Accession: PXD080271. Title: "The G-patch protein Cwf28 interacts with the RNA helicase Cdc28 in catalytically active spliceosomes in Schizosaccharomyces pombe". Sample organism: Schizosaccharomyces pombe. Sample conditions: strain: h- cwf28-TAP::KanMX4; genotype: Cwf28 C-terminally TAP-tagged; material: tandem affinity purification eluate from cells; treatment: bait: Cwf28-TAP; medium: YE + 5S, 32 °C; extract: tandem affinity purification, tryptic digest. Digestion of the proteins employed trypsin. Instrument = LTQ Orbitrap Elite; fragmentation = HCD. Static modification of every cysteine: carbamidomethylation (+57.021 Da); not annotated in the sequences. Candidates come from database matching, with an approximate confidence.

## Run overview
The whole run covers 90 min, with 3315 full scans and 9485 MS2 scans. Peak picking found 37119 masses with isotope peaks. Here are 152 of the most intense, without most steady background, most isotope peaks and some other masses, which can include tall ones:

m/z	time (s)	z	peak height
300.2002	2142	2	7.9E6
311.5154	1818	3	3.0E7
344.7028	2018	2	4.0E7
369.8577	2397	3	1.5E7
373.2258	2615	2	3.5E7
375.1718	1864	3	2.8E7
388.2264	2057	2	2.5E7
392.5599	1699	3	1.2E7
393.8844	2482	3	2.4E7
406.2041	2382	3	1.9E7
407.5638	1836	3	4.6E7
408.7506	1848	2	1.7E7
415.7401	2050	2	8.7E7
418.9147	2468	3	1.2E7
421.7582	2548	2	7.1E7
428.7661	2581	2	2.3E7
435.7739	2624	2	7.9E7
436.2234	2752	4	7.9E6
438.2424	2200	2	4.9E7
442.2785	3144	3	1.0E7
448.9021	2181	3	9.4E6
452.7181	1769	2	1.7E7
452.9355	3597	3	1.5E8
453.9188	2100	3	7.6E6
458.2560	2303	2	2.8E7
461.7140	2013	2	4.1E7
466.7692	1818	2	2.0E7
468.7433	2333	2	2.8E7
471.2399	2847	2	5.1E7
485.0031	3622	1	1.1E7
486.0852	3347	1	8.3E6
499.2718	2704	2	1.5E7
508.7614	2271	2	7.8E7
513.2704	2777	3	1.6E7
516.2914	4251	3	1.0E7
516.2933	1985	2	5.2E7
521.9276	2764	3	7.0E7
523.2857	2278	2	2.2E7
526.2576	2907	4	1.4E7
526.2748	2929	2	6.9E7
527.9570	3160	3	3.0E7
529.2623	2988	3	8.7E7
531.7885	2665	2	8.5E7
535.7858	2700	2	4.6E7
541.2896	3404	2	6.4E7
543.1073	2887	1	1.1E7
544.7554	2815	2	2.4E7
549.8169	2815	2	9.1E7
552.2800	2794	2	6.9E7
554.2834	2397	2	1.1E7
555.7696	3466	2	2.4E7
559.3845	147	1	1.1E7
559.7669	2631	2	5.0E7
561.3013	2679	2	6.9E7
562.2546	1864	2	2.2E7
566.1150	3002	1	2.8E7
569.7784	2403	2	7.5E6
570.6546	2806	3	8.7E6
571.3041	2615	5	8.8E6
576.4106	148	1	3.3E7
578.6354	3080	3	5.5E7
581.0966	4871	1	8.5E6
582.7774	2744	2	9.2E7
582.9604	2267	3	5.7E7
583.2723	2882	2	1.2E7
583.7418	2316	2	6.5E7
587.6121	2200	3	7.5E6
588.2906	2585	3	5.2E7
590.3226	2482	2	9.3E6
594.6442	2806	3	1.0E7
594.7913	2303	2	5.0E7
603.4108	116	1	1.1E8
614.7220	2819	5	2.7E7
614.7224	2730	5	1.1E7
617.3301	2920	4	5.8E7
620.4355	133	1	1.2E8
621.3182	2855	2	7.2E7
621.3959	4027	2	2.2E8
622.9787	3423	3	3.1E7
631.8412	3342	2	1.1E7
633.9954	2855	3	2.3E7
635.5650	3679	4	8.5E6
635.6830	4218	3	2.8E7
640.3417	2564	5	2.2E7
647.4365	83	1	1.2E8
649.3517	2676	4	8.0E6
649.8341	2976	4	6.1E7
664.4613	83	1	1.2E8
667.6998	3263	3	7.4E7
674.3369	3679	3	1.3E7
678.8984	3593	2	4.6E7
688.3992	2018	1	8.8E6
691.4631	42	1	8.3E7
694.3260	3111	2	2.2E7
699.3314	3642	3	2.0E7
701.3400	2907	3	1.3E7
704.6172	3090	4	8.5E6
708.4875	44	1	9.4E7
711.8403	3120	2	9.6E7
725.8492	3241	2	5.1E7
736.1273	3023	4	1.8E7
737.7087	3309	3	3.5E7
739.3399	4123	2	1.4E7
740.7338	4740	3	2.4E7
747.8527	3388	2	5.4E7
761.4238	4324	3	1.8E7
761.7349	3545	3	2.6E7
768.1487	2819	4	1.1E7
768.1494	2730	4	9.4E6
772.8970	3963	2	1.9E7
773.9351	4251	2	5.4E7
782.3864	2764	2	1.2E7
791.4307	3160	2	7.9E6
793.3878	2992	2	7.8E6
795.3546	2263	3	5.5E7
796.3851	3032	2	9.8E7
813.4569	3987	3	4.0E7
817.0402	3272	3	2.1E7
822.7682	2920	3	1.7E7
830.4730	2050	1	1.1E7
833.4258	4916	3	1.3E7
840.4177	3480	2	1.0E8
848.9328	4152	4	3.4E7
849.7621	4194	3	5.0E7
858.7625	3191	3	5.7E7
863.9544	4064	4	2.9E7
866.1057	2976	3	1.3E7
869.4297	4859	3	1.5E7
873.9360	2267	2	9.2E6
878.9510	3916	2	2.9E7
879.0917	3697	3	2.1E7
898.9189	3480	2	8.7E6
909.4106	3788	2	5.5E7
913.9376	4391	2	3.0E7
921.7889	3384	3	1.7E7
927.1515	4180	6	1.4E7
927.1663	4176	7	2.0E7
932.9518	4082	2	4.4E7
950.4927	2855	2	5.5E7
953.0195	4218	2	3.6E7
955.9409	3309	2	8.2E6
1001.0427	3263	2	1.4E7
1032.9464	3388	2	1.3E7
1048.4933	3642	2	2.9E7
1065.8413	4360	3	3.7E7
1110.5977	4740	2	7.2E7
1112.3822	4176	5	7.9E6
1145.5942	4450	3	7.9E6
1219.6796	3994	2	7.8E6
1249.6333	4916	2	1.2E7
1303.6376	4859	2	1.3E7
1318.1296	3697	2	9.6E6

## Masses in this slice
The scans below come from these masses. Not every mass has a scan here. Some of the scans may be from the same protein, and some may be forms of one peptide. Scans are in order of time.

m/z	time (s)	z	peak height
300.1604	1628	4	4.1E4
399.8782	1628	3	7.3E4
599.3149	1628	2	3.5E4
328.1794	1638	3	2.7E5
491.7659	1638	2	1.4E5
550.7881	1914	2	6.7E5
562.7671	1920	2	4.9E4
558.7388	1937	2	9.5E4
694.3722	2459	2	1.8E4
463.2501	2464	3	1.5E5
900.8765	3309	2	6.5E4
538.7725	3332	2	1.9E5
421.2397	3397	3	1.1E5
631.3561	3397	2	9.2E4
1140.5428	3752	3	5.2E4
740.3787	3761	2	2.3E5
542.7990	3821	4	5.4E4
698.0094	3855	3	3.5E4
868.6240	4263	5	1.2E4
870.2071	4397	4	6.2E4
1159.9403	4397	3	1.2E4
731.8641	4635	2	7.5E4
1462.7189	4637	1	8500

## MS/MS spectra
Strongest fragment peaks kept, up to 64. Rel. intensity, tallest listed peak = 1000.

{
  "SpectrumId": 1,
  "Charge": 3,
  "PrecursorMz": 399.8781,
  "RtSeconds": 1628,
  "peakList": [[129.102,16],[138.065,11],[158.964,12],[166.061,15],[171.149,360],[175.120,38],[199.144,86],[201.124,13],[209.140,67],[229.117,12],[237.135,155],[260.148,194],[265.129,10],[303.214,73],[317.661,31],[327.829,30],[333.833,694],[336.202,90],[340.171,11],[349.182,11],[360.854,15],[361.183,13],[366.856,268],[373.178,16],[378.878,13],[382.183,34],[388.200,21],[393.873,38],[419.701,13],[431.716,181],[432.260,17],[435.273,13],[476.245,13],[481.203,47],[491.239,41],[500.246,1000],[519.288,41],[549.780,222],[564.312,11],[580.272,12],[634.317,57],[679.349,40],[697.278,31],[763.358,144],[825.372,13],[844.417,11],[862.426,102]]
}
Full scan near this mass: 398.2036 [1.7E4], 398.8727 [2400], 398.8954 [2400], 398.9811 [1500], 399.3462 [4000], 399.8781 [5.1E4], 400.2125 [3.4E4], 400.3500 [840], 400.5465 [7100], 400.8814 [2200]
Putative IDs: {"VVHVEDSEKR": "99%"}
Explained peaks:
- a(2), 171.149
- y(1), 175.120
- b(2), 199.144
- internal-VE-CO, 201.124
- internal-VH-CO, 209.140
- internal-VE, 229.117
- internal-VH, 237.135
- y(4)(2+), 260.148
- y(2), 303.214
- y(5)(2+), 317.661
- y(8)(3+), 333.833
- b(3), 336.202
- b(6)(2+), 340.171
- y(9)(3+), 366.856
- y(6)-H2O(2+), 373.178
- y(6)(2+), 382.183
- precursor-H2O(3+), 393.873
- y(7)(2+), 431.716
- y(3), 432.260
- b(4), 435.273
- internal-HVED, 481.203
- y(8)-H2O(2+), 491.239
- y(8)(2+), 500.246
- y(4), 519.288
- y(9)(2+), 549.780
- b(5), 564.312
- y(5), 634.317
- y(6), 763.358
- y(7)-H2O, 844.417
- y(7), 862.426

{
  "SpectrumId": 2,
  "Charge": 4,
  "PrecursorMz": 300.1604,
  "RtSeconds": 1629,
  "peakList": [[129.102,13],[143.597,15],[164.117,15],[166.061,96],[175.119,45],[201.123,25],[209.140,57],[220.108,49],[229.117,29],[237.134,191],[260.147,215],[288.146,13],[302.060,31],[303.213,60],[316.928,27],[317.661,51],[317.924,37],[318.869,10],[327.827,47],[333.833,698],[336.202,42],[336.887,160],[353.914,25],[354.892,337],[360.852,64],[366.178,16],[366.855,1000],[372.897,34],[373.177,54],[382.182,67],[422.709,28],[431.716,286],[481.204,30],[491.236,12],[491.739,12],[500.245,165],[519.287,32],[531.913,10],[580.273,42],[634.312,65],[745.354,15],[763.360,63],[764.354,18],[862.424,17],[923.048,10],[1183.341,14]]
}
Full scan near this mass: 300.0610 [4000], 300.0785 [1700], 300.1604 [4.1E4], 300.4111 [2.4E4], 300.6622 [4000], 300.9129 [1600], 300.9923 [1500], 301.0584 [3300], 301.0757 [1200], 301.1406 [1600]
Same neutral mass as scan 1, in a different charge state and at about the same time. The peaks in common include that scan's y(5)(2+), y(6), y(6)(2+), y(7), y(7)(2+), y(8)(2+), y(8)(3+) and y(9)(3+).
Putative IDs: {"VVHVEDSEKR": "99%"}
Explained peaks:
- y(2)-NH3(2+), 143.597
- y(1), 175.119
- internal-VE-CO, 201.123
- internal-VH-CO, 209.140
- internal-VE, 229.117
- internal-VH, 237.134
- y(4)(2+), 260.147
- y(7)(3+), 288.146
- y(2), 303.213
- y(5)(2+), 317.661
- y(8)(3+), 333.833
- b(3), 336.202
- internal-HVE, 366.178
- y(9)(3+), 366.855
- y(6)-H2O(2+), 373.177
- y(6)(2+), 382.182
- y(7)-H2O(2+), 422.709
- y(7)(2+), 431.716
- internal-HVED, 481.204
- y(8)-H2O(2+), 491.236
- y(8)-H2O(2+) M+1, 491.739
- y(8)(2+), 500.245
- y(4), 519.287
- y(5), 634.312
- y(6), 763.360
- y(7), 862.424

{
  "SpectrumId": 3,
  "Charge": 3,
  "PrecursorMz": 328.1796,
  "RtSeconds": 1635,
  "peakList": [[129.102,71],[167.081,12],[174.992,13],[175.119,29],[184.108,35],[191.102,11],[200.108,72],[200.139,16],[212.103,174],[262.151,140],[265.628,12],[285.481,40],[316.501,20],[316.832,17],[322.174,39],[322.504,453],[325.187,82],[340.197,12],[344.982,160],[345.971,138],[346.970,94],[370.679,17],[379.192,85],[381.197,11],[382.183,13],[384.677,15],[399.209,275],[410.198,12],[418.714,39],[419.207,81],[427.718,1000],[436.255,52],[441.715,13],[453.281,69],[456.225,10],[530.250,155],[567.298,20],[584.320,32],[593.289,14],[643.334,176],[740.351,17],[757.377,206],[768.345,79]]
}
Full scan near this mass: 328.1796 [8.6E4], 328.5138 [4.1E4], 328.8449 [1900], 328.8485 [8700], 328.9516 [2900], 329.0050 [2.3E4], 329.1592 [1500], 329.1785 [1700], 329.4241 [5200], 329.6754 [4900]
Putative IDs: {"KPNLMHSR": "99%"}
Explained peaks:
- y(1), 175.119
- internal-PN-CO, 184.108
- y(3)-H2O(2+), 191.102
- y(3)(2+), 200.108
- internal-PN, 212.103
- y(2), 262.151
- y(4)(2+), 265.628
- y(7)(3+), 285.481
- y(5)(2+), 322.174
- precursor-NH3(3+), 322.504
- internal-PNL, 325.187
- b(3), 340.197
- y(6)-NH3(2+), 370.679
- y(6)(2+), 379.192
- y(3)-H2O, 381.197
- y(3)-NH3, 382.183
- y(3), 399.209
- y(7)-H2O(2+), 418.714
- y(7)-NH3(2+), 419.207
- y(7)(2+), 427.718
- b(4)-NH3, 436.255
- b(4), 453.281
- internal-PNLM, 456.225
- y(4), 530.250
- b(5)-NH3, 567.298
- b(5), 584.320
- internal-PNLMH, 593.289
- y(5), 643.334
- y(6)-NH3, 740.351
- y(6), 757.377

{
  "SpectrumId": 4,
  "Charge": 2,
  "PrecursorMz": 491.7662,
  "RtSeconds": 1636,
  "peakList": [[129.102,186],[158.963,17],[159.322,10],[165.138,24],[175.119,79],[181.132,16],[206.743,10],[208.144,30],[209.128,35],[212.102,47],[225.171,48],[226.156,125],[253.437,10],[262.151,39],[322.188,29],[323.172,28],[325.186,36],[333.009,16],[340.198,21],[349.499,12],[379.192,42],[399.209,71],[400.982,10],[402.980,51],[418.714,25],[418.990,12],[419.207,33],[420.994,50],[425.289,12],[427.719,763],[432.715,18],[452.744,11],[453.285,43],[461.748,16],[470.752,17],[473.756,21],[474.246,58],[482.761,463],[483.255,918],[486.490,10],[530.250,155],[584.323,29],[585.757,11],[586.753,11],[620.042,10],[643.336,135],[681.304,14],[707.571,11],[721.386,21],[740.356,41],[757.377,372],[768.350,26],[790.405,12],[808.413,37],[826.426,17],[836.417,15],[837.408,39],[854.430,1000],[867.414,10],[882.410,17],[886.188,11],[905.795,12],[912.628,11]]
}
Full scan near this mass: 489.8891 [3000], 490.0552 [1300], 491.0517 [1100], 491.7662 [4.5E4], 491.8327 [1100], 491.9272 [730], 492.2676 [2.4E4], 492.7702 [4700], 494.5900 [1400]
Same neutral mass as scan 3, in a different charge state and at about the same time. The peaks in common include that scan's y(1), y(2), y(3), y(4), y(5), y(6), y(6)(2+) and y(7)(2+).
Putative IDs: {"KPNLMHSR": "99%"}
Explained peaks:
- y(1), 175.119
- b(2)-H2O, 208.144
- b(2)-NH3, 209.128
- internal-PN, 212.102
- b(2), 226.156
- y(2), 262.151
- b(3)-H2O, 322.188
- b(3)-NH3, 323.172
- internal-PNL, 325.186
- b(3), 340.198
- y(6)(2+), 379.192
- y(3), 399.209
- y(7)-H2O(2+), 418.714
- y(7)-NH3(2+), 419.207
- a(4), 425.289
- y(7)(2+), 427.719
- b(4), 453.285
- precursor-H2O(2+), 482.761
- precursor-NH3(2+), 483.255
- y(4), 530.250
- b(5), 584.323
- y(5), 643.336
- b(6), 721.386
- y(6)-NH3, 740.356
- y(6), 757.377
- b(7)-H2O, 790.405
- b(7), 808.413
- y(7)-H2O, 836.417
- y(7)-NH3, 837.408
- y(7), 854.430

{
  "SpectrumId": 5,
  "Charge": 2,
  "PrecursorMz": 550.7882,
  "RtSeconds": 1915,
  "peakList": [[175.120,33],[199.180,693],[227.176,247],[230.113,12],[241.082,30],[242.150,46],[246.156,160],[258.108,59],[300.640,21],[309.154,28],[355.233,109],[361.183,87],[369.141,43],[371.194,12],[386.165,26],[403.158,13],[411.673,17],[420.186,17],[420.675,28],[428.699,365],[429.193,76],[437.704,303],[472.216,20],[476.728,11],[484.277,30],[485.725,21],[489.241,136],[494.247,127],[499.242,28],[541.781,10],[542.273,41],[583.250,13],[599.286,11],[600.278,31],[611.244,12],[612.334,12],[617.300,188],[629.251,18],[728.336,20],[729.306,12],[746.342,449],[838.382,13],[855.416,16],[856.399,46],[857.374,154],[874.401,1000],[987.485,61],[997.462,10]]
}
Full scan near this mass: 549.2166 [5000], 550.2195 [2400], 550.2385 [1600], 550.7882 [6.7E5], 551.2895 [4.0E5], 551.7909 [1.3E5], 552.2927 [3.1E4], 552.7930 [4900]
Putative IDs: {"LIQEQQDAR": "99%"}
Explained peaks:
- y(1), 175.120
- a(2), 199.180
- b(2), 227.176
- internal-QE-CO, 230.113
- internal-IQ, 242.150
- y(2), 246.156
- internal-QE, 258.108
- y(5)-NH3(2+), 300.640
- y(5)(2+), 309.154
- b(3), 355.233
- y(3), 361.183
- internal-IQE, 371.194
- internal-QEQ, 386.165
- y(7)-H2O(2+), 428.699
- y(7)-NH3(2+), 429.193
- y(7)(2+), 437.704
- y(4)-NH3, 472.216
- b(4), 484.277
- y(4), 489.241
- y(8)(2+), 494.247
- precursor-H2O(2+), 541.781
- precursor-NH3(2+), 542.273
- y(5)-H2O, 599.286
- y(5)-NH3, 600.278
- b(5), 612.334
- y(5), 617.300
- y(6)-H2O, 728.336
- y(6), 746.342
- b(7), 855.416
- y(7)-NH3, 857.374
- y(7), 874.401
- y(8), 987.485

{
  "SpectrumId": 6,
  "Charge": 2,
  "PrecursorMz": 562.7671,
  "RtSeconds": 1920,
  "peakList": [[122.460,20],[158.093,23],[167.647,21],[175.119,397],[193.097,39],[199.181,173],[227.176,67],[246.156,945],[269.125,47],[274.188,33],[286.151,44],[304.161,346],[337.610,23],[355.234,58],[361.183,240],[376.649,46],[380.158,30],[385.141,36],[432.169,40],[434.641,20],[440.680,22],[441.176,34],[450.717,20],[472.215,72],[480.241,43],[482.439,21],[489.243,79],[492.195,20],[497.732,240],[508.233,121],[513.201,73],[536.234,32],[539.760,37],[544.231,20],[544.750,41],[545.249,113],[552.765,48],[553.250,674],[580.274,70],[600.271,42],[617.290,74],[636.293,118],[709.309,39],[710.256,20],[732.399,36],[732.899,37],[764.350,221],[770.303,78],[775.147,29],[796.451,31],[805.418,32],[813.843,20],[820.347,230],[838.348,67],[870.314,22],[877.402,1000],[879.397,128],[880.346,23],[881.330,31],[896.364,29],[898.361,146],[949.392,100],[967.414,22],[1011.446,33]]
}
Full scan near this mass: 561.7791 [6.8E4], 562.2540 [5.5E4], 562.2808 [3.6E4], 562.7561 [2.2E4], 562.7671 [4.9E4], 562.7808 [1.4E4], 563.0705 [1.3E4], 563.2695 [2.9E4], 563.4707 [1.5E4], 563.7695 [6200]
Compared with scan 5, the neutral mass is about 23.96 Da heavier. The peaks in common include that scan's b(2), b(3), y(1), y(2), y(3) and y(4). Moved by the same mass: scan 5's b(4) to 508.233, b(5) to 636.293, y(6) to 770.303, y(7) to 898.361, y(8) to 1011.446.
Putative IDs: {"LIQEQQDAR + an aluminium ion in place of three protons (+23.958 Da) (site open)": "90%"}
Explained peaks:
- y(1)-NH3, 158.093
- y(1), 175.119
- a(2), 199.181
- b(2), 227.176
- y(2), 246.156
- b(3), 355.234
- y(3), 361.183
- y(6)-H2O(2+), 376.649
- y(7)-H2O(2+), 440.680
- y(4)-NH3, 472.215
- a(4), 480.241
- y(4), 489.243
- b(4), 508.233
- y(5)-NH3, 600.271
- b(5), 636.293
- b(6), 764.350
- y(6), 770.303
- y(7)-H2O, 880.346
- y(7)-NH3, 881.330
- y(7), 898.361
- y(8), 1011.446

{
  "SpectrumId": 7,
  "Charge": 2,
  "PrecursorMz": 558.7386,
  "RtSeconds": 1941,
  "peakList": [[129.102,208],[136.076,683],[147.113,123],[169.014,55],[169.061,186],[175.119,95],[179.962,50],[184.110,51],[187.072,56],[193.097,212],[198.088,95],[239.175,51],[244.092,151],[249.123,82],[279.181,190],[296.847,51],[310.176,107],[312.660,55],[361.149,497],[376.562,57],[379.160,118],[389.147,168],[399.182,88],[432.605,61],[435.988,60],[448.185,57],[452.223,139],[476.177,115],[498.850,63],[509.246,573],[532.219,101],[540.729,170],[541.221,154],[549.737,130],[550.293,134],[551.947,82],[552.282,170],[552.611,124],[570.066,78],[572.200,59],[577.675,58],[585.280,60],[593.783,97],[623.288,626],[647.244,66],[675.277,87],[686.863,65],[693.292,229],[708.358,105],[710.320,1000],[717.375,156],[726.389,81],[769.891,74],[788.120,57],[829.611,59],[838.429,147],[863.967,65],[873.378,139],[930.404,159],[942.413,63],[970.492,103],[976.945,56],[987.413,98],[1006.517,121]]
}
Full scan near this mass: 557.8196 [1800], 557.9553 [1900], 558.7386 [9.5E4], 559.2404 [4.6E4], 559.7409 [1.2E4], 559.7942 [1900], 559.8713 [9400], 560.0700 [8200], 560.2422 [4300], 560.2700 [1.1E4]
Putative IDs: {"EGGYSNGGGYR": "99%"}
Explained peaks:
- Imm-Y, 136.076
- b(2)-H2O, 169.061
- y(1), 175.119
- b(2), 187.072
- b(3), 244.092
- b(4)-H2O, 389.147
- y(4), 452.223
- b(5)-H2O, 476.177
- y(5), 509.246
- precursor-H2O(2+), 549.737
- y(6), 623.288
- b(7)-H2O, 647.244
- y(7)-NH3, 693.292
- y(7), 710.320
- y(8), 873.378
- y(9), 930.404
- y(10), 987.413

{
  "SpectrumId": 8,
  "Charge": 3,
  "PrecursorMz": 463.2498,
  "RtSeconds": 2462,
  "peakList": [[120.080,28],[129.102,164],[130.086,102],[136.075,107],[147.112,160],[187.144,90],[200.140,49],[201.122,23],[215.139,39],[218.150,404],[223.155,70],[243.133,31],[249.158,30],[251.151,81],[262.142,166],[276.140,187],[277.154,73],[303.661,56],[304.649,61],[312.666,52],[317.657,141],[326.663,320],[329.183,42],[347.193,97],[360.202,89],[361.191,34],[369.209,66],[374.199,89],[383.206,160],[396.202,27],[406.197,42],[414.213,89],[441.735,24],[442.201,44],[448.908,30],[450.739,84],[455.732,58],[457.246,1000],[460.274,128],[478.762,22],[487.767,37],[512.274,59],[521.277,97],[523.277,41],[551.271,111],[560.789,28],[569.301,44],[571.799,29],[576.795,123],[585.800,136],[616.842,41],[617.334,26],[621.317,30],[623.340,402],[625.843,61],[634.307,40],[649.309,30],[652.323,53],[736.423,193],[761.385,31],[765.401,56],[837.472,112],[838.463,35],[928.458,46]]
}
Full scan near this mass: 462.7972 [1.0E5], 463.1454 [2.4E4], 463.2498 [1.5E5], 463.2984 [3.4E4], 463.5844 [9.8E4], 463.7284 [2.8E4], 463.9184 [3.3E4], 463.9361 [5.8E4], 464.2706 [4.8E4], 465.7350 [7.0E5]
Putative IDs: {"HLYHTLYLEAK": "99%"}
Explained peaks:
- y(1)-H2O, 129.102
- y(1)-NH3, 130.086
- Imm-Y, 136.075
- y(1), 147.112
- internal-TL-CO, 187.144
- y(2)-H2O, 200.140
- y(2)-NH3, 201.122
- internal-TL, 215.139
- y(2), 218.150
- a(2), 223.155
- internal-LE, 243.133
- internal-LY-CO, 249.158
- b(2), 251.151
- b(4)(2+), 276.140
- internal-LY, 277.154
- y(5)-NH3(2+), 303.661
- b(5)-H2O(2+), 317.657
- b(5)(2+), 326.663
- y(3)-H2O, 329.183
- y(3), 347.193
- y(6)-NH3(2+), 360.202
- b(6)-H2O(2+), 374.199
- b(6)(2+), 383.206
- b(3)-H2O, 396.202
- internal-YLE, 406.197
- b(3), 414.213
- b(7)-H2O(2+), 455.732
- precursor-H2O(3+), 457.246
- y(4), 460.274
- y(8)-H2O(2+), 478.762
- y(8)(2+), 487.767
- b(8)-H2O(2+), 512.274
- b(8)(2+), 521.277
- a(4), 523.277
- b(4), 551.271
- y(9)-NH3(2+), 560.789
- y(9)(2+), 569.301
- b(9)-H2O(2+), 576.795
- b(9)(2+), 585.800
- y(10)-H2O(2+), 616.842
- y(10)-NH3(2+), 617.334
- b(10)(2+), 621.317
- y(5), 623.340
- y(10)(2+), 625.843
- b(5)-H2O, 634.307
- b(5), 652.323
- y(6), 736.423
- b(6), 765.401
- y(7), 837.472
- b(7), 928.458

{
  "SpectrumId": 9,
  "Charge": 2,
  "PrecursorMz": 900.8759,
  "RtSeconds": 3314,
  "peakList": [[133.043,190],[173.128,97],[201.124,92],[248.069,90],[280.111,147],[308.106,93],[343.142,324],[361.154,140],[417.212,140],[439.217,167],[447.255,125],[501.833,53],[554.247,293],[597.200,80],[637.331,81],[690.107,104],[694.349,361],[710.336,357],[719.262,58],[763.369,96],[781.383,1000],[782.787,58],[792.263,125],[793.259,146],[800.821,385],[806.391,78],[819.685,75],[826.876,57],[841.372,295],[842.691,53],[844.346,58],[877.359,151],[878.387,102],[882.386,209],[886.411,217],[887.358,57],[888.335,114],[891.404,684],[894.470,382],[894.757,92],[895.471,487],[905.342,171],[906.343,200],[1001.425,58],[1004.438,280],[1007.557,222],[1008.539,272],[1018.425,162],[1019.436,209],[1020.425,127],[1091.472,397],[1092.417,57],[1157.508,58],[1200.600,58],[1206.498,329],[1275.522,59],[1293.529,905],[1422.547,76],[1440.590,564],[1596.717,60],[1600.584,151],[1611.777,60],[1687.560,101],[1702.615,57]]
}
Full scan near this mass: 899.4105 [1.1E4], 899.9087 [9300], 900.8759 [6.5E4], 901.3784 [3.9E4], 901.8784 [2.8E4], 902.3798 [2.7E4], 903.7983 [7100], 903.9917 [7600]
Putative IDs: {"LSCFSDSYMGVDYEK": "99%"}
Explained peaks:
- Imm-C(cam), 133.043
- a(2), 173.128
- b(2), 201.124
- b(3)-H2O, 343.142
- b(3), 361.154
- y(3), 439.217
- y(4), 554.247
- y(6), 710.336
- y(13)(2+), 800.821
- y(7), 841.372
- y(8), 1004.438
- y(9), 1091.472
- y(10), 1206.498
- y(11)-H2O, 1275.522
- y(11), 1293.529
- y(12), 1440.590

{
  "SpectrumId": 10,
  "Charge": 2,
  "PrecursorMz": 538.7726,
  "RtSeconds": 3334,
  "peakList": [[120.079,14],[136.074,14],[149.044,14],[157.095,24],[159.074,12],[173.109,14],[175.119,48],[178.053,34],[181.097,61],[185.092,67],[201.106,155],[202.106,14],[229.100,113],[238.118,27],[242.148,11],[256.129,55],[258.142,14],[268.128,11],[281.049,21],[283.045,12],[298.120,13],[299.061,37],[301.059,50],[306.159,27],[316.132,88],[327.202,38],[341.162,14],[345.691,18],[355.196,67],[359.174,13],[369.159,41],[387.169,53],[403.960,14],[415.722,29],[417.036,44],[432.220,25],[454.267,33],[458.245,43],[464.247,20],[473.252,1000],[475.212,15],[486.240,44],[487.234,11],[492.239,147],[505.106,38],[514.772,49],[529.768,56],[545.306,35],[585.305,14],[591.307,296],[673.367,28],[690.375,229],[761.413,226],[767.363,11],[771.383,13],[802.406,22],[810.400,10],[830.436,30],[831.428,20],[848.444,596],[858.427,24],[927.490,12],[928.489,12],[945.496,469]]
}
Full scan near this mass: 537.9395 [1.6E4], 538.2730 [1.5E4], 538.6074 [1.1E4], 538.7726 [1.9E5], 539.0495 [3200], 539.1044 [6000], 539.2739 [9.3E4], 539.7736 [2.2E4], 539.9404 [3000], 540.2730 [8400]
Putative IDs: {"MPSAVVWMR": "99%"}
Explained peaks:
- internal-PS-CO, 157.095
- internal-SA, 159.074
- y(1), 175.119
- internal-PS, 185.092
- a(2), 201.106
- a(2) M+1, 202.106
- b(2), 229.100
- internal-PSA-H2O, 238.118
- internal-PSA, 256.129
- internal-SAV, 258.142
- b(3)-H2O, 298.120
- y(2), 306.159
- b(3), 316.132
- y(5)(2+), 345.691
- internal-PSAV, 355.196
- a(4), 359.174
- b(4)-H2O, 369.159
- b(4), 387.169
- y(7)-H2O(2+), 415.722
- internal-PSAVV, 454.267
- a(5), 458.245
- y(8)-H2O(2+), 464.247
- y(8)(2+), 473.252
- y(3)-NH3, 475.212
- b(5), 486.240
- y(3), 492.239
- precursor-H2O(2+), 529.768
- b(6), 585.305
- y(4), 591.307
- y(5), 690.375
- y(6), 761.413
- b(7), 771.383
- y(7)-H2O, 830.436
- y(7), 848.444
- y(8)-H2O, 927.490
- y(8)-H2O M+1, 928.489
- y(8), 945.496

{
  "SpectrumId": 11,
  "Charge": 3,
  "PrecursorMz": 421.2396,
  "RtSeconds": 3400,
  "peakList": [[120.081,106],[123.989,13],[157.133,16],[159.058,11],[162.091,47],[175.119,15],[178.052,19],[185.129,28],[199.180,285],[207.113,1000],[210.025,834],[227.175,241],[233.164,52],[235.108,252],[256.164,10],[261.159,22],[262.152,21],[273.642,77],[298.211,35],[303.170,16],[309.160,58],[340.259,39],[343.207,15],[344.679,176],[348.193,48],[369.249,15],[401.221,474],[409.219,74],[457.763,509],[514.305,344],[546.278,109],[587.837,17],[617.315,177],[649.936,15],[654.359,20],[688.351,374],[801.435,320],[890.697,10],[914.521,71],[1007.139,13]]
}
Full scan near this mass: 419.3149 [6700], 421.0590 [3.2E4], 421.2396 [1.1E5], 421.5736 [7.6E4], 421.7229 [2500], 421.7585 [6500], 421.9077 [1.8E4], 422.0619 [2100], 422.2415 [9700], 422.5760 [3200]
Putative IDs: {"SFILLAAHFSR": "99%"}
Explained peaks:
- Imm-F, 120.081
- internal-LA-CO, 157.133
- y(1), 175.119
- internal-LA, 185.129
- internal-IL-CO, 199.180
- a(2), 207.113
- internal-IL, 227.175
- internal-FI-CO, 233.164
- b(2), 235.108
- internal-LAA, 256.164
- internal-FI, 261.159
- y(2), 262.152
- y(4)(2+), 273.642
- internal-LLA, 298.211
- y(5)(2+), 309.160
- internal-ILL, 340.259
- y(9)(3+), 343.207
- y(6)(2+), 344.679
- b(3), 348.193
- internal-LLAA, 369.249
- y(7)(2+), 401.221
- y(3), 409.219
- y(8)(2+), 457.763
- y(9)(2+), 514.305
- y(4), 546.278
- y(10)(2+), 587.837
- y(5), 617.315
- y(6), 688.351
- y(7), 801.435
- y(8), 914.521

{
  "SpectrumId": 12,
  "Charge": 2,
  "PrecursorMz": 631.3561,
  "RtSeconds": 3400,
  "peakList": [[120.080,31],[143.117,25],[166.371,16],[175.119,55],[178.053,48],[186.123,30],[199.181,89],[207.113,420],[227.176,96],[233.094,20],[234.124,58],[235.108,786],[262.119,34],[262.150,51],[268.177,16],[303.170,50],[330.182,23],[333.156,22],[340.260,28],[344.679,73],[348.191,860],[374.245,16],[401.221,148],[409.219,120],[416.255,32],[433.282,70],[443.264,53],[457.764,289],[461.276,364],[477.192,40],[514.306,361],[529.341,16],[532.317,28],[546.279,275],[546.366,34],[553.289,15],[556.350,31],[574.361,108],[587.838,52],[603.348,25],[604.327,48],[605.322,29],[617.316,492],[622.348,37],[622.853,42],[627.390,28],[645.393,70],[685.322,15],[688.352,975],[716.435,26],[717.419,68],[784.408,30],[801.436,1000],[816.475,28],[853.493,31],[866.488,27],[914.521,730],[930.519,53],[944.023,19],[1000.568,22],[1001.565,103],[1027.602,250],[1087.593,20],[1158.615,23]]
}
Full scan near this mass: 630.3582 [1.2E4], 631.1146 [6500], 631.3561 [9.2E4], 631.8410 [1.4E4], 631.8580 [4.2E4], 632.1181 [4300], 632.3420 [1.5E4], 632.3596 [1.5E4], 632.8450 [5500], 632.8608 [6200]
The same neutral mass as scan 11, at another charge and at about the same time. Recurring here: that scan's y(6), y(6)(2+), y(7), y(7)(2+), y(8), y(8)(2+), y(9)(2+) and y(10)(2+).
Putative IDs: {"SFILLAAHFSR": "99%"}
Explained peaks:
- Imm-F, 120.080
- y(1), 175.119
- internal-IL-CO, 199.181
- a(2), 207.113
- internal-IL, 227.176
- b(2), 235.108
- y(2), 262.150
- b(3)-H2O, 330.182
- internal-ILL, 340.260
- y(6)(2+), 344.679
- b(3), 348.191
- internal-FIL, 374.245
- y(7)(2+), 401.221
- y(3), 409.219
- a(4), 433.282
- b(4)-H2O, 443.264
- y(8)(2+), 457.764
- b(4), 461.276
- y(9)(2+), 514.306
- y(4), 546.279
- a(5), 546.366
- b(5)-H2O, 556.350
- b(5), 574.361
- y(10)(2+), 587.838
- y(5), 617.316
- precursor-H2O(2+), 622.348
- precursor-H2O(2+) M+1, 622.853
- b(6)-H2O, 627.390
- b(6), 645.393
- y(6), 688.352
- b(7), 716.435
- y(7)-NH3, 784.408
- y(7), 801.436
- b(8), 853.493
- y(8), 914.521
- b(9), 1000.568
- y(9), 1027.602
- b(10), 1087.593

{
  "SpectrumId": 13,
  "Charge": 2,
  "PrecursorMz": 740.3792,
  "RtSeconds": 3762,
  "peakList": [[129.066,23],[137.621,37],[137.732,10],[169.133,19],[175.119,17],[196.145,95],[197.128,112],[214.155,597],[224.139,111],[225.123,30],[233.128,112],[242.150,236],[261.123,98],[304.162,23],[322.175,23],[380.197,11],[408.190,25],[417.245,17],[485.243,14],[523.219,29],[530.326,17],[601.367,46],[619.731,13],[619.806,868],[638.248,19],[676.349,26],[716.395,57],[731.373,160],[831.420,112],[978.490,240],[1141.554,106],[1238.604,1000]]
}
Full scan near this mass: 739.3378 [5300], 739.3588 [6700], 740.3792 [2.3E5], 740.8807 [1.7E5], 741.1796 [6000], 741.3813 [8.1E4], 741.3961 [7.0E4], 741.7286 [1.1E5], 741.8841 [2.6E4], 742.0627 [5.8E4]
Putative IDs: {"QIPYFDDALIER": "99%"}
Explained peaks:
- y(1), 175.119
- a(2), 214.155
- b(2)-H2O, 224.139
- b(2)-NH3, 225.123
- internal-PY-CO, 233.128
- b(2), 242.150
- internal-PY, 261.123
- y(2), 304.162
- b(3)-NH3, 322.175
- internal-PYF, 408.190
- y(3), 417.245
- b(4)-NH3, 485.243
- internal-PYFD, 523.219
- y(4), 530.326
- y(5), 601.367
- y(10)(2+), 619.806
- internal-PYFDD, 638.248
- y(11)(2+), 676.349
- y(6), 716.395
- precursor-H2O(2+), 731.373
- y(7), 831.420
- y(8), 978.490
- y(9), 1141.554
- y(10), 1238.604

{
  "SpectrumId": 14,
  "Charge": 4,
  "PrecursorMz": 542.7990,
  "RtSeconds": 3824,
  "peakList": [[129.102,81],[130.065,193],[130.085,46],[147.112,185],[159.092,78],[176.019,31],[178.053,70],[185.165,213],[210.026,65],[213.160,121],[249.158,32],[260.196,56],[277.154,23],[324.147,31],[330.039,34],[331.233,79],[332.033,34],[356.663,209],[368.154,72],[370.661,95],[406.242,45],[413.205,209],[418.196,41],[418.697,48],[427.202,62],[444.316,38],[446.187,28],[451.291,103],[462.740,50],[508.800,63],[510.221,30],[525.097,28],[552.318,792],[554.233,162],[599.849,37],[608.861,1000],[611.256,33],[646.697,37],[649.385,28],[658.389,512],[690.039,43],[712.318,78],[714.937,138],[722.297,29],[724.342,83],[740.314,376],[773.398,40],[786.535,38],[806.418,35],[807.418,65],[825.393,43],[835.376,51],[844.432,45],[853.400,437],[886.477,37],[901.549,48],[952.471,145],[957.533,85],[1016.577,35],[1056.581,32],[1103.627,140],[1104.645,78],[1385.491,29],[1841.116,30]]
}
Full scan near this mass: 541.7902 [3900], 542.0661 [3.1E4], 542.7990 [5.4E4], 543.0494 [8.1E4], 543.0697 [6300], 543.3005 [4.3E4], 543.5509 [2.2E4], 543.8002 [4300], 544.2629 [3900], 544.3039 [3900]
Putative IDs: {"TEHWWLVISDDKTLLAIK": "99%"}
Explained peaks:
- y(1)-H2O, 129.102
- y(1)-NH3, 130.085
- y(1), 147.112
- Imm-W, 159.092
- internal-LV-CO, 185.165
- internal-LV, 213.160
- y(2), 260.196
- internal-HW, 324.147
- y(3), 331.233
- b(3), 368.154
- b(5)(2+), 370.661
- y(11)(3+), 406.242
- b(6)-H2O(2+), 418.196
- b(6)(2+), 427.202
- y(4), 444.316
- internal-SDDK, 446.187
- y(8)(2+), 451.291
- y(9)(2+), 508.800
- internal-HWW, 510.221
- y(10)(2+), 552.318
- b(4), 554.233
- y(11)-H2O(2+), 599.849
- y(11)(2+), 608.861
- y(16)(3+), 646.697
- y(12)-H2O(2+), 649.385
- y(12)(2+), 658.389
- a(5), 712.318
- y(13)(2+), 714.937
- b(5)-H2O, 722.297
- b(5), 740.314
- y(7), 786.535
- b(6)-H2O, 835.376
- b(6), 853.400
- b(7), 952.471
- y(10), 1103.627

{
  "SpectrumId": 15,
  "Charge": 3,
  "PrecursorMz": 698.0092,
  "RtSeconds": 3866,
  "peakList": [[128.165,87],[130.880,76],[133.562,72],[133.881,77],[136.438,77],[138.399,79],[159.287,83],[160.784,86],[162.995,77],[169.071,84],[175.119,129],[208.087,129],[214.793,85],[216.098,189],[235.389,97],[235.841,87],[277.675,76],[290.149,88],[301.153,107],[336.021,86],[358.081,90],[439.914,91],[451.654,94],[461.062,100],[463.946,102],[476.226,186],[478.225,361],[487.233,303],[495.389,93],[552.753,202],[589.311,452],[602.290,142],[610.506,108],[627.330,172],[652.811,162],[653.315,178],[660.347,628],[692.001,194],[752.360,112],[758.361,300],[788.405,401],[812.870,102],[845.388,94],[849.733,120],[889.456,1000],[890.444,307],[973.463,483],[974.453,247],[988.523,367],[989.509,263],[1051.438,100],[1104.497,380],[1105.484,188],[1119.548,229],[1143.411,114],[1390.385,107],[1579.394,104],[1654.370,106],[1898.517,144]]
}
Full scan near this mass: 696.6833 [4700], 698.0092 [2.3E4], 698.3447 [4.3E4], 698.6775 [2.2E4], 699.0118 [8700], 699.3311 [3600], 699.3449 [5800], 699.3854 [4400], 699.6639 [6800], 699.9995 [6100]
Putative IDs: {"IRPMEMSQMVTQALWDR": "99%"}
Explained peaks:
- y(1), 175.119
- internal-SQ, 216.098
- y(2), 290.149
- internal-TQA, 301.153
- y(3), 476.226
- b(8)-H2O(2+), 478.225
- b(8)(2+), 487.233
- b(9)(2+), 552.753
- y(4), 589.311
- b(10)(2+), 602.290
- b(5), 627.330
- b(11)(2+), 652.811
- b(11)(2+) M+1, 653.315
- y(5), 660.347
- precursor-H2O(3+), 692.001
- b(13)(2+), 752.360
- b(6), 758.361
- y(6), 788.405
- y(7), 889.456
- b(8), 973.463
- y(8), 988.523
- b(9), 1104.497

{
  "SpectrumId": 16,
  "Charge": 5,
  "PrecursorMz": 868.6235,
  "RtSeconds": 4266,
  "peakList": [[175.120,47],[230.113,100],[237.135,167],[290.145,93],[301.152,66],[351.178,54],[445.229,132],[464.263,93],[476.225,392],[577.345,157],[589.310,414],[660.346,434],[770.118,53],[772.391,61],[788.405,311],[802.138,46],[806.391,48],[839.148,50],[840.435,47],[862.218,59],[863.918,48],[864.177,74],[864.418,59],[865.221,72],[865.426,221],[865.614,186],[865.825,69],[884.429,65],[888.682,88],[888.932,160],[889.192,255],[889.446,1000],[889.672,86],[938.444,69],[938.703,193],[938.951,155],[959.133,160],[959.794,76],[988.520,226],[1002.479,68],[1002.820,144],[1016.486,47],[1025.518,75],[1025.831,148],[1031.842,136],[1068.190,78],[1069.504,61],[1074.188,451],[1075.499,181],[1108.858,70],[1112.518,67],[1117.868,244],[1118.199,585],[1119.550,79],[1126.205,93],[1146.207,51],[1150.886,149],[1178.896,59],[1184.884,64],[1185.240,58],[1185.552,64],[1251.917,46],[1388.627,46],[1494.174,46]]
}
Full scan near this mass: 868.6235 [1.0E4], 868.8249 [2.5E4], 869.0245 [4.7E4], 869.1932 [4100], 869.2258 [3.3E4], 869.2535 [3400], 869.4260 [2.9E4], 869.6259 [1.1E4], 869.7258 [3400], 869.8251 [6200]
Relative to scan 15, the neutral mass is about 2247.08 Da heavier. Recurring here: scan 15's y(1), y(2), y(3), y(4), y(5), y(6), y(7) and y(8).
Putative IDs: {"VHNLLGACVDTLSSEGHLIACIRPMEMSQMVTQALWDR": "90%"}
Explained peaks:
- y(1), 175.120
- internal-TQ, 230.113
- b(2), 237.135
- y(2), 290.145
- internal-TQA, 301.152
- b(3), 351.178
- y(7)(2+), 445.229
- b(4), 464.263
- y(3), 476.225
- b(5), 577.345
- y(4), 589.310
- y(5), 660.346
- y(6), 788.405
- precursor-NH3(5+), 865.221
- b(8), 865.426
- y(7), 889.446
- y(8), 988.520
- b(27)(3+), 1002.479
- b(27)(3+) M+1, 1002.820
- b(29)(3+), 1074.188
- b(30)(3+), 1117.868
- b(30)(3+) M+1, 1118.199
- y(9), 1119.550
- b(31)(3+), 1150.886

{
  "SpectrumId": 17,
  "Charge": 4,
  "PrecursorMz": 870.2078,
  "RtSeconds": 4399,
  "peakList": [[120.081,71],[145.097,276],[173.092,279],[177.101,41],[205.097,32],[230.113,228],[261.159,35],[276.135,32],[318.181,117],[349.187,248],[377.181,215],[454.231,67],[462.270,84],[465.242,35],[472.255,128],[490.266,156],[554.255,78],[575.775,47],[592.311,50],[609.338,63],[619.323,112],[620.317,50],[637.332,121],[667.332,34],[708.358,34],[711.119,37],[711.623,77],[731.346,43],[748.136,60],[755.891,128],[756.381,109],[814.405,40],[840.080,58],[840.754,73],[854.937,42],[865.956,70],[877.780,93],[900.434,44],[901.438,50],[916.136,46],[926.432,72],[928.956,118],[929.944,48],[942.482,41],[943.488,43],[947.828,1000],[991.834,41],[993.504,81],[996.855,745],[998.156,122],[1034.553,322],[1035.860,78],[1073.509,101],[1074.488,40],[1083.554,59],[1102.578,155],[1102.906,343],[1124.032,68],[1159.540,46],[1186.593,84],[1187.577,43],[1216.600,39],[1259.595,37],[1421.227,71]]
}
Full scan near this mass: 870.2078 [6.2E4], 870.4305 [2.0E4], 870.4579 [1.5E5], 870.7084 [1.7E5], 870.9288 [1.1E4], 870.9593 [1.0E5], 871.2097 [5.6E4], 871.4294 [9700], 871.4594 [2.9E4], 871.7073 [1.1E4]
Putative IDs: {"TAGFLFPILSLAFDKGPAAVPVDQDAGMGYRPR": "90%"}
Explained peaks:
- Imm-F, 120.081
- a(2), 145.097
- b(2), 173.092
- internal-GF-CO, 177.101
- internal-GF, 205.097
- b(3), 230.113
- internal-FL, 261.159
- internal-AGF, 276.135
- internal-GFL, 318.181
- a(4), 349.187
- b(4), 377.181
- y(8)(2+), 454.231
- a(5), 462.270
- b(5)-H2O, 472.255
- b(5), 490.266
- y(10)(2+), 575.775
- a(6), 609.338
- b(6)-H2O, 619.323
- b(6), 637.332
- y(13)(2+), 731.346
- y(24)(3+), 840.080
- precursor-NH3(4+), 865.956
- y(25)(3+), 877.780
- y(17)(2+), 900.434
- y(18)(2+), 928.956
- y(27)(3+), 947.828
- y(28)(3+), 996.855
- y(29)(3+), 1034.553
- y(30)(3+), 1083.554
- y(31)(3+), 1102.578
- y(31)(3+) M+1, 1102.906
- y(21)(2+), 1124.032
- y(27)(2+), 1421.227
Probable second peptide in the scan: DNPNLLFSMTGFEVR, 2+, precursor 870.43. Ions: b(5) 554.255, b(7) 814.405, b(8) 901.438, y(8) 926.432, y(9) 1073.509, y(10) 1186.593

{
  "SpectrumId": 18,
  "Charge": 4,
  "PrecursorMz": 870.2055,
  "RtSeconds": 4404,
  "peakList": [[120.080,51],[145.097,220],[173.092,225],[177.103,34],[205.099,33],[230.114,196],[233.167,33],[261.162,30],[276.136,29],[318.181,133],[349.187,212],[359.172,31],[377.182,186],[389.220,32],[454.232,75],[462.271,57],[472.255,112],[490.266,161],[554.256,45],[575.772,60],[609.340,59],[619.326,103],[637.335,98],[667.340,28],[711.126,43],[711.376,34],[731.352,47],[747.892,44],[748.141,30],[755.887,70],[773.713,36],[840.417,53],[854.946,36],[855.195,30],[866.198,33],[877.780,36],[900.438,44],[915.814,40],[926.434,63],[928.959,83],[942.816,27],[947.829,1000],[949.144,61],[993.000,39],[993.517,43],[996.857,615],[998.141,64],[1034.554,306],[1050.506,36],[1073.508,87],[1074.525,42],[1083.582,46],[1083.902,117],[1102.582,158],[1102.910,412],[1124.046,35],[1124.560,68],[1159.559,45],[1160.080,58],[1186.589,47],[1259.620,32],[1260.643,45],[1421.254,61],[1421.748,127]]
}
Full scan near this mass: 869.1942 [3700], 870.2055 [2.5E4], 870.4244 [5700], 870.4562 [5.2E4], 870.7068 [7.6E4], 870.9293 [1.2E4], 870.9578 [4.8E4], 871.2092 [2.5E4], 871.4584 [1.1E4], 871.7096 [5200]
Same precursor as scan 17 and at about the same time. The peaks in common include scan 17's y(18)(2+), y(21)(2+), y(25)(3+), y(27)(2+), y(27)(3+), y(28)(3+), y(29)(3+) and y(31)(3+).
Putative IDs: {"TAGFLFPILSLAFDKGPAAVPVDQDAGMGYRPR": "99%"}
Explained peaks:
- Imm-F, 120.080
- a(2), 145.097
- b(2), 173.092
- internal-GF-CO, 177.103
- internal-GF, 205.099
- b(3), 230.114
- internal-FL-CO, 233.167
- internal-FL, 261.162
- internal-AGF, 276.136
- internal-GFL, 318.181
- a(4), 349.187
- b(4)-H2O, 359.172
- b(4), 377.182
- internal-AGFL, 389.220
- y(8)(2+), 454.232
- a(5), 462.271
- b(5)-H2O, 472.255
- b(5), 490.266
- y(10)(2+), 575.772
- a(6), 609.340
- b(6)-H2O, 619.326
- b(6), 637.335
- y(13)(2+), 731.352
- y(25)(3+), 877.780
- y(17)(2+), 900.438
- y(18)(2+), 928.959
- y(27)(3+), 947.829
- y(19)(2+), 993.000
- y(28)(3+), 996.857
- y(29)(3+), 1034.554
- y(20)(2+), 1050.506
- y(30)(3+), 1083.582
- y(31)(3+), 1102.582
- y(31)(3+) M+1, 1102.910
- y(21)(2+), 1124.046
- y(22)(2+), 1159.559
- y(24)(2+), 1259.620
- y(27)(2+), 1421.254
- y(27)(2+) M+1, 1421.748
Probable second peptide in the scan: DNPNLLFSMTGFEVR, 2+, precursor 870.43. Ions: b(5) 554.256, b(6) 667.340, y(9) 1073.508, y(10) 1186.589

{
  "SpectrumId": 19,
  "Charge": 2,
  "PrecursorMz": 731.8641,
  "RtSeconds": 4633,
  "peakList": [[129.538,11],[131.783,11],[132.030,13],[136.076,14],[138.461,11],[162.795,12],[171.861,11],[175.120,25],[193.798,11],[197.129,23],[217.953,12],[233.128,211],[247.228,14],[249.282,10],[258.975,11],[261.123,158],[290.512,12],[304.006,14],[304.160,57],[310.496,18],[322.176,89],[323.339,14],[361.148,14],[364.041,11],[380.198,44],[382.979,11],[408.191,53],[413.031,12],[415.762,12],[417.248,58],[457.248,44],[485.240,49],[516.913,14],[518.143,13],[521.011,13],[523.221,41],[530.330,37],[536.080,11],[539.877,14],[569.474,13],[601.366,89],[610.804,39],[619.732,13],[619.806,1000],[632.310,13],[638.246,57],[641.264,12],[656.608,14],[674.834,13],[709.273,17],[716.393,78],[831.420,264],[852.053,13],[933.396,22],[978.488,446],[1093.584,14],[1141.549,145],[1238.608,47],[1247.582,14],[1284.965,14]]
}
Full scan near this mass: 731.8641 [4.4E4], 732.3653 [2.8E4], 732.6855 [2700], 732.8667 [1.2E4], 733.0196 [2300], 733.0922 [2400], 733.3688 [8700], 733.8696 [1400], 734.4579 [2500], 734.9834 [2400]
Against scan 13, this peptide measures about 17.03 Da lighter. Shared peaks include scan 13's y(4), y(5), y(6), y(7), y(8), y(9), y(10) and y(10)(2+).
Putative IDs: {"(-17.03)-QIPYFDDALIER": "99%"}
Explained peaks:
- Imm-Y, 136.076
- y(1), 175.120
- a(2), 197.129
- internal-PY-CO, 233.128
- internal-PY, 261.123
- y(2), 304.160
- b(3), 322.176
- internal-PYF, 408.191
- y(3), 417.248
- b(4), 485.240
- internal-PYFD, 523.221
- y(4), 530.330
- y(5), 601.366
- y(10)-H2O(2+), 610.804
- y(10)(2+), 619.806
- b(5), 632.310
- internal-PYFDD, 638.246
- y(6), 716.393
- y(7), 831.420
- b(8), 933.396
- y(8), 978.488
- y(9), 1141.549
- y(10), 1238.608

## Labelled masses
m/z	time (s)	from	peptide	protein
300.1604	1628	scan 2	VVHVEDSEKR	ded1
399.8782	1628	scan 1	VVHVEDSEKR	ded1
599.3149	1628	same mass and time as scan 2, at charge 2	VVHVEDSEKR	ded1
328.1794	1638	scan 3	KPNLMHSR	rpl1901 (or a close relative)
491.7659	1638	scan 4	KPNLMHSR	rpl1901 (or a close relative)
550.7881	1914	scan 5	LIQEQQDAR	rpl1901 (or a close relative)
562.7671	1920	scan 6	LIQEQQDAR with an aluminium ion in place of three protons (+23.958 Da); the site is not settled	rpl1901 (or a close relative)
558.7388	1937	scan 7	EGGYSNGGGYR	ded1
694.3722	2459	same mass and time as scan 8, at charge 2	HLYHTLYLEAK	rpl1901 (or a close relative)
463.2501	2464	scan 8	HLYHTLYLEAK	rpl1901 (or a close relative)
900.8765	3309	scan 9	LSCFSDSYMGVDYEK	brr2
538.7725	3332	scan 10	MPSAVVWMR	rpl1901
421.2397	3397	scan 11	SFILLAAHFSR	brr2
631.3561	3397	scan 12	SFILLAAHFSR	brr2
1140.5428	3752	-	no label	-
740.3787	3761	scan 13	QIPYFDDALIER	brr2
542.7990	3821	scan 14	TEHWWLVISDDKTLLAIK	brr2
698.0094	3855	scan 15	IRPMEMSQMVTQALWDR	brr2
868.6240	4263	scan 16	VHNLLGACVDTLSSEGHLIACIRPMEMSQMVTQALWDR	brr2
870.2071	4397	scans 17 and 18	TAGFLFPILSLAFDKGPAAVPVDQDAGMGYRPR	ded1
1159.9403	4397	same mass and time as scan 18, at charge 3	TAGFLFPILSLAFDKGPAAVPVDQDAGMGYRPR	ded1
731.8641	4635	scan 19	(-17.03)-QIPYFDDALIER	brr2
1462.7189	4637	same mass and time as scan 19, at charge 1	(-17.03)-QIPYFDDALIER	brr2

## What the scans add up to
- Scans 1, 2, 7, 17 and 18: 3 peptides of ATP-dependent RNA helicase ded1 (ded1, O13370). These scans cover residues 98-108, 220-252 and 408-417 of its 636 residues.
- Scans 3, 4, 5, 6, 8 and 10: 4 peptides of Large ribosomal subunit protein eL19A (rpl1901, P05734). These scans cover residues 53-60, 89-97, 118-128 and 154-162 of its 193 residues. 3 of the peptides could also come from a close relative.
- Scans 9, 11, 12, 13, 14, 15, 16 and 19: 6 peptides of Pre-mRNA-splicing factor brr2 (brr2, Q9UT24). These scans cover residues 1927-1937, 1955-1992, 1998-2009, 2101-2118 and 2144-2158 of its 2176 residues.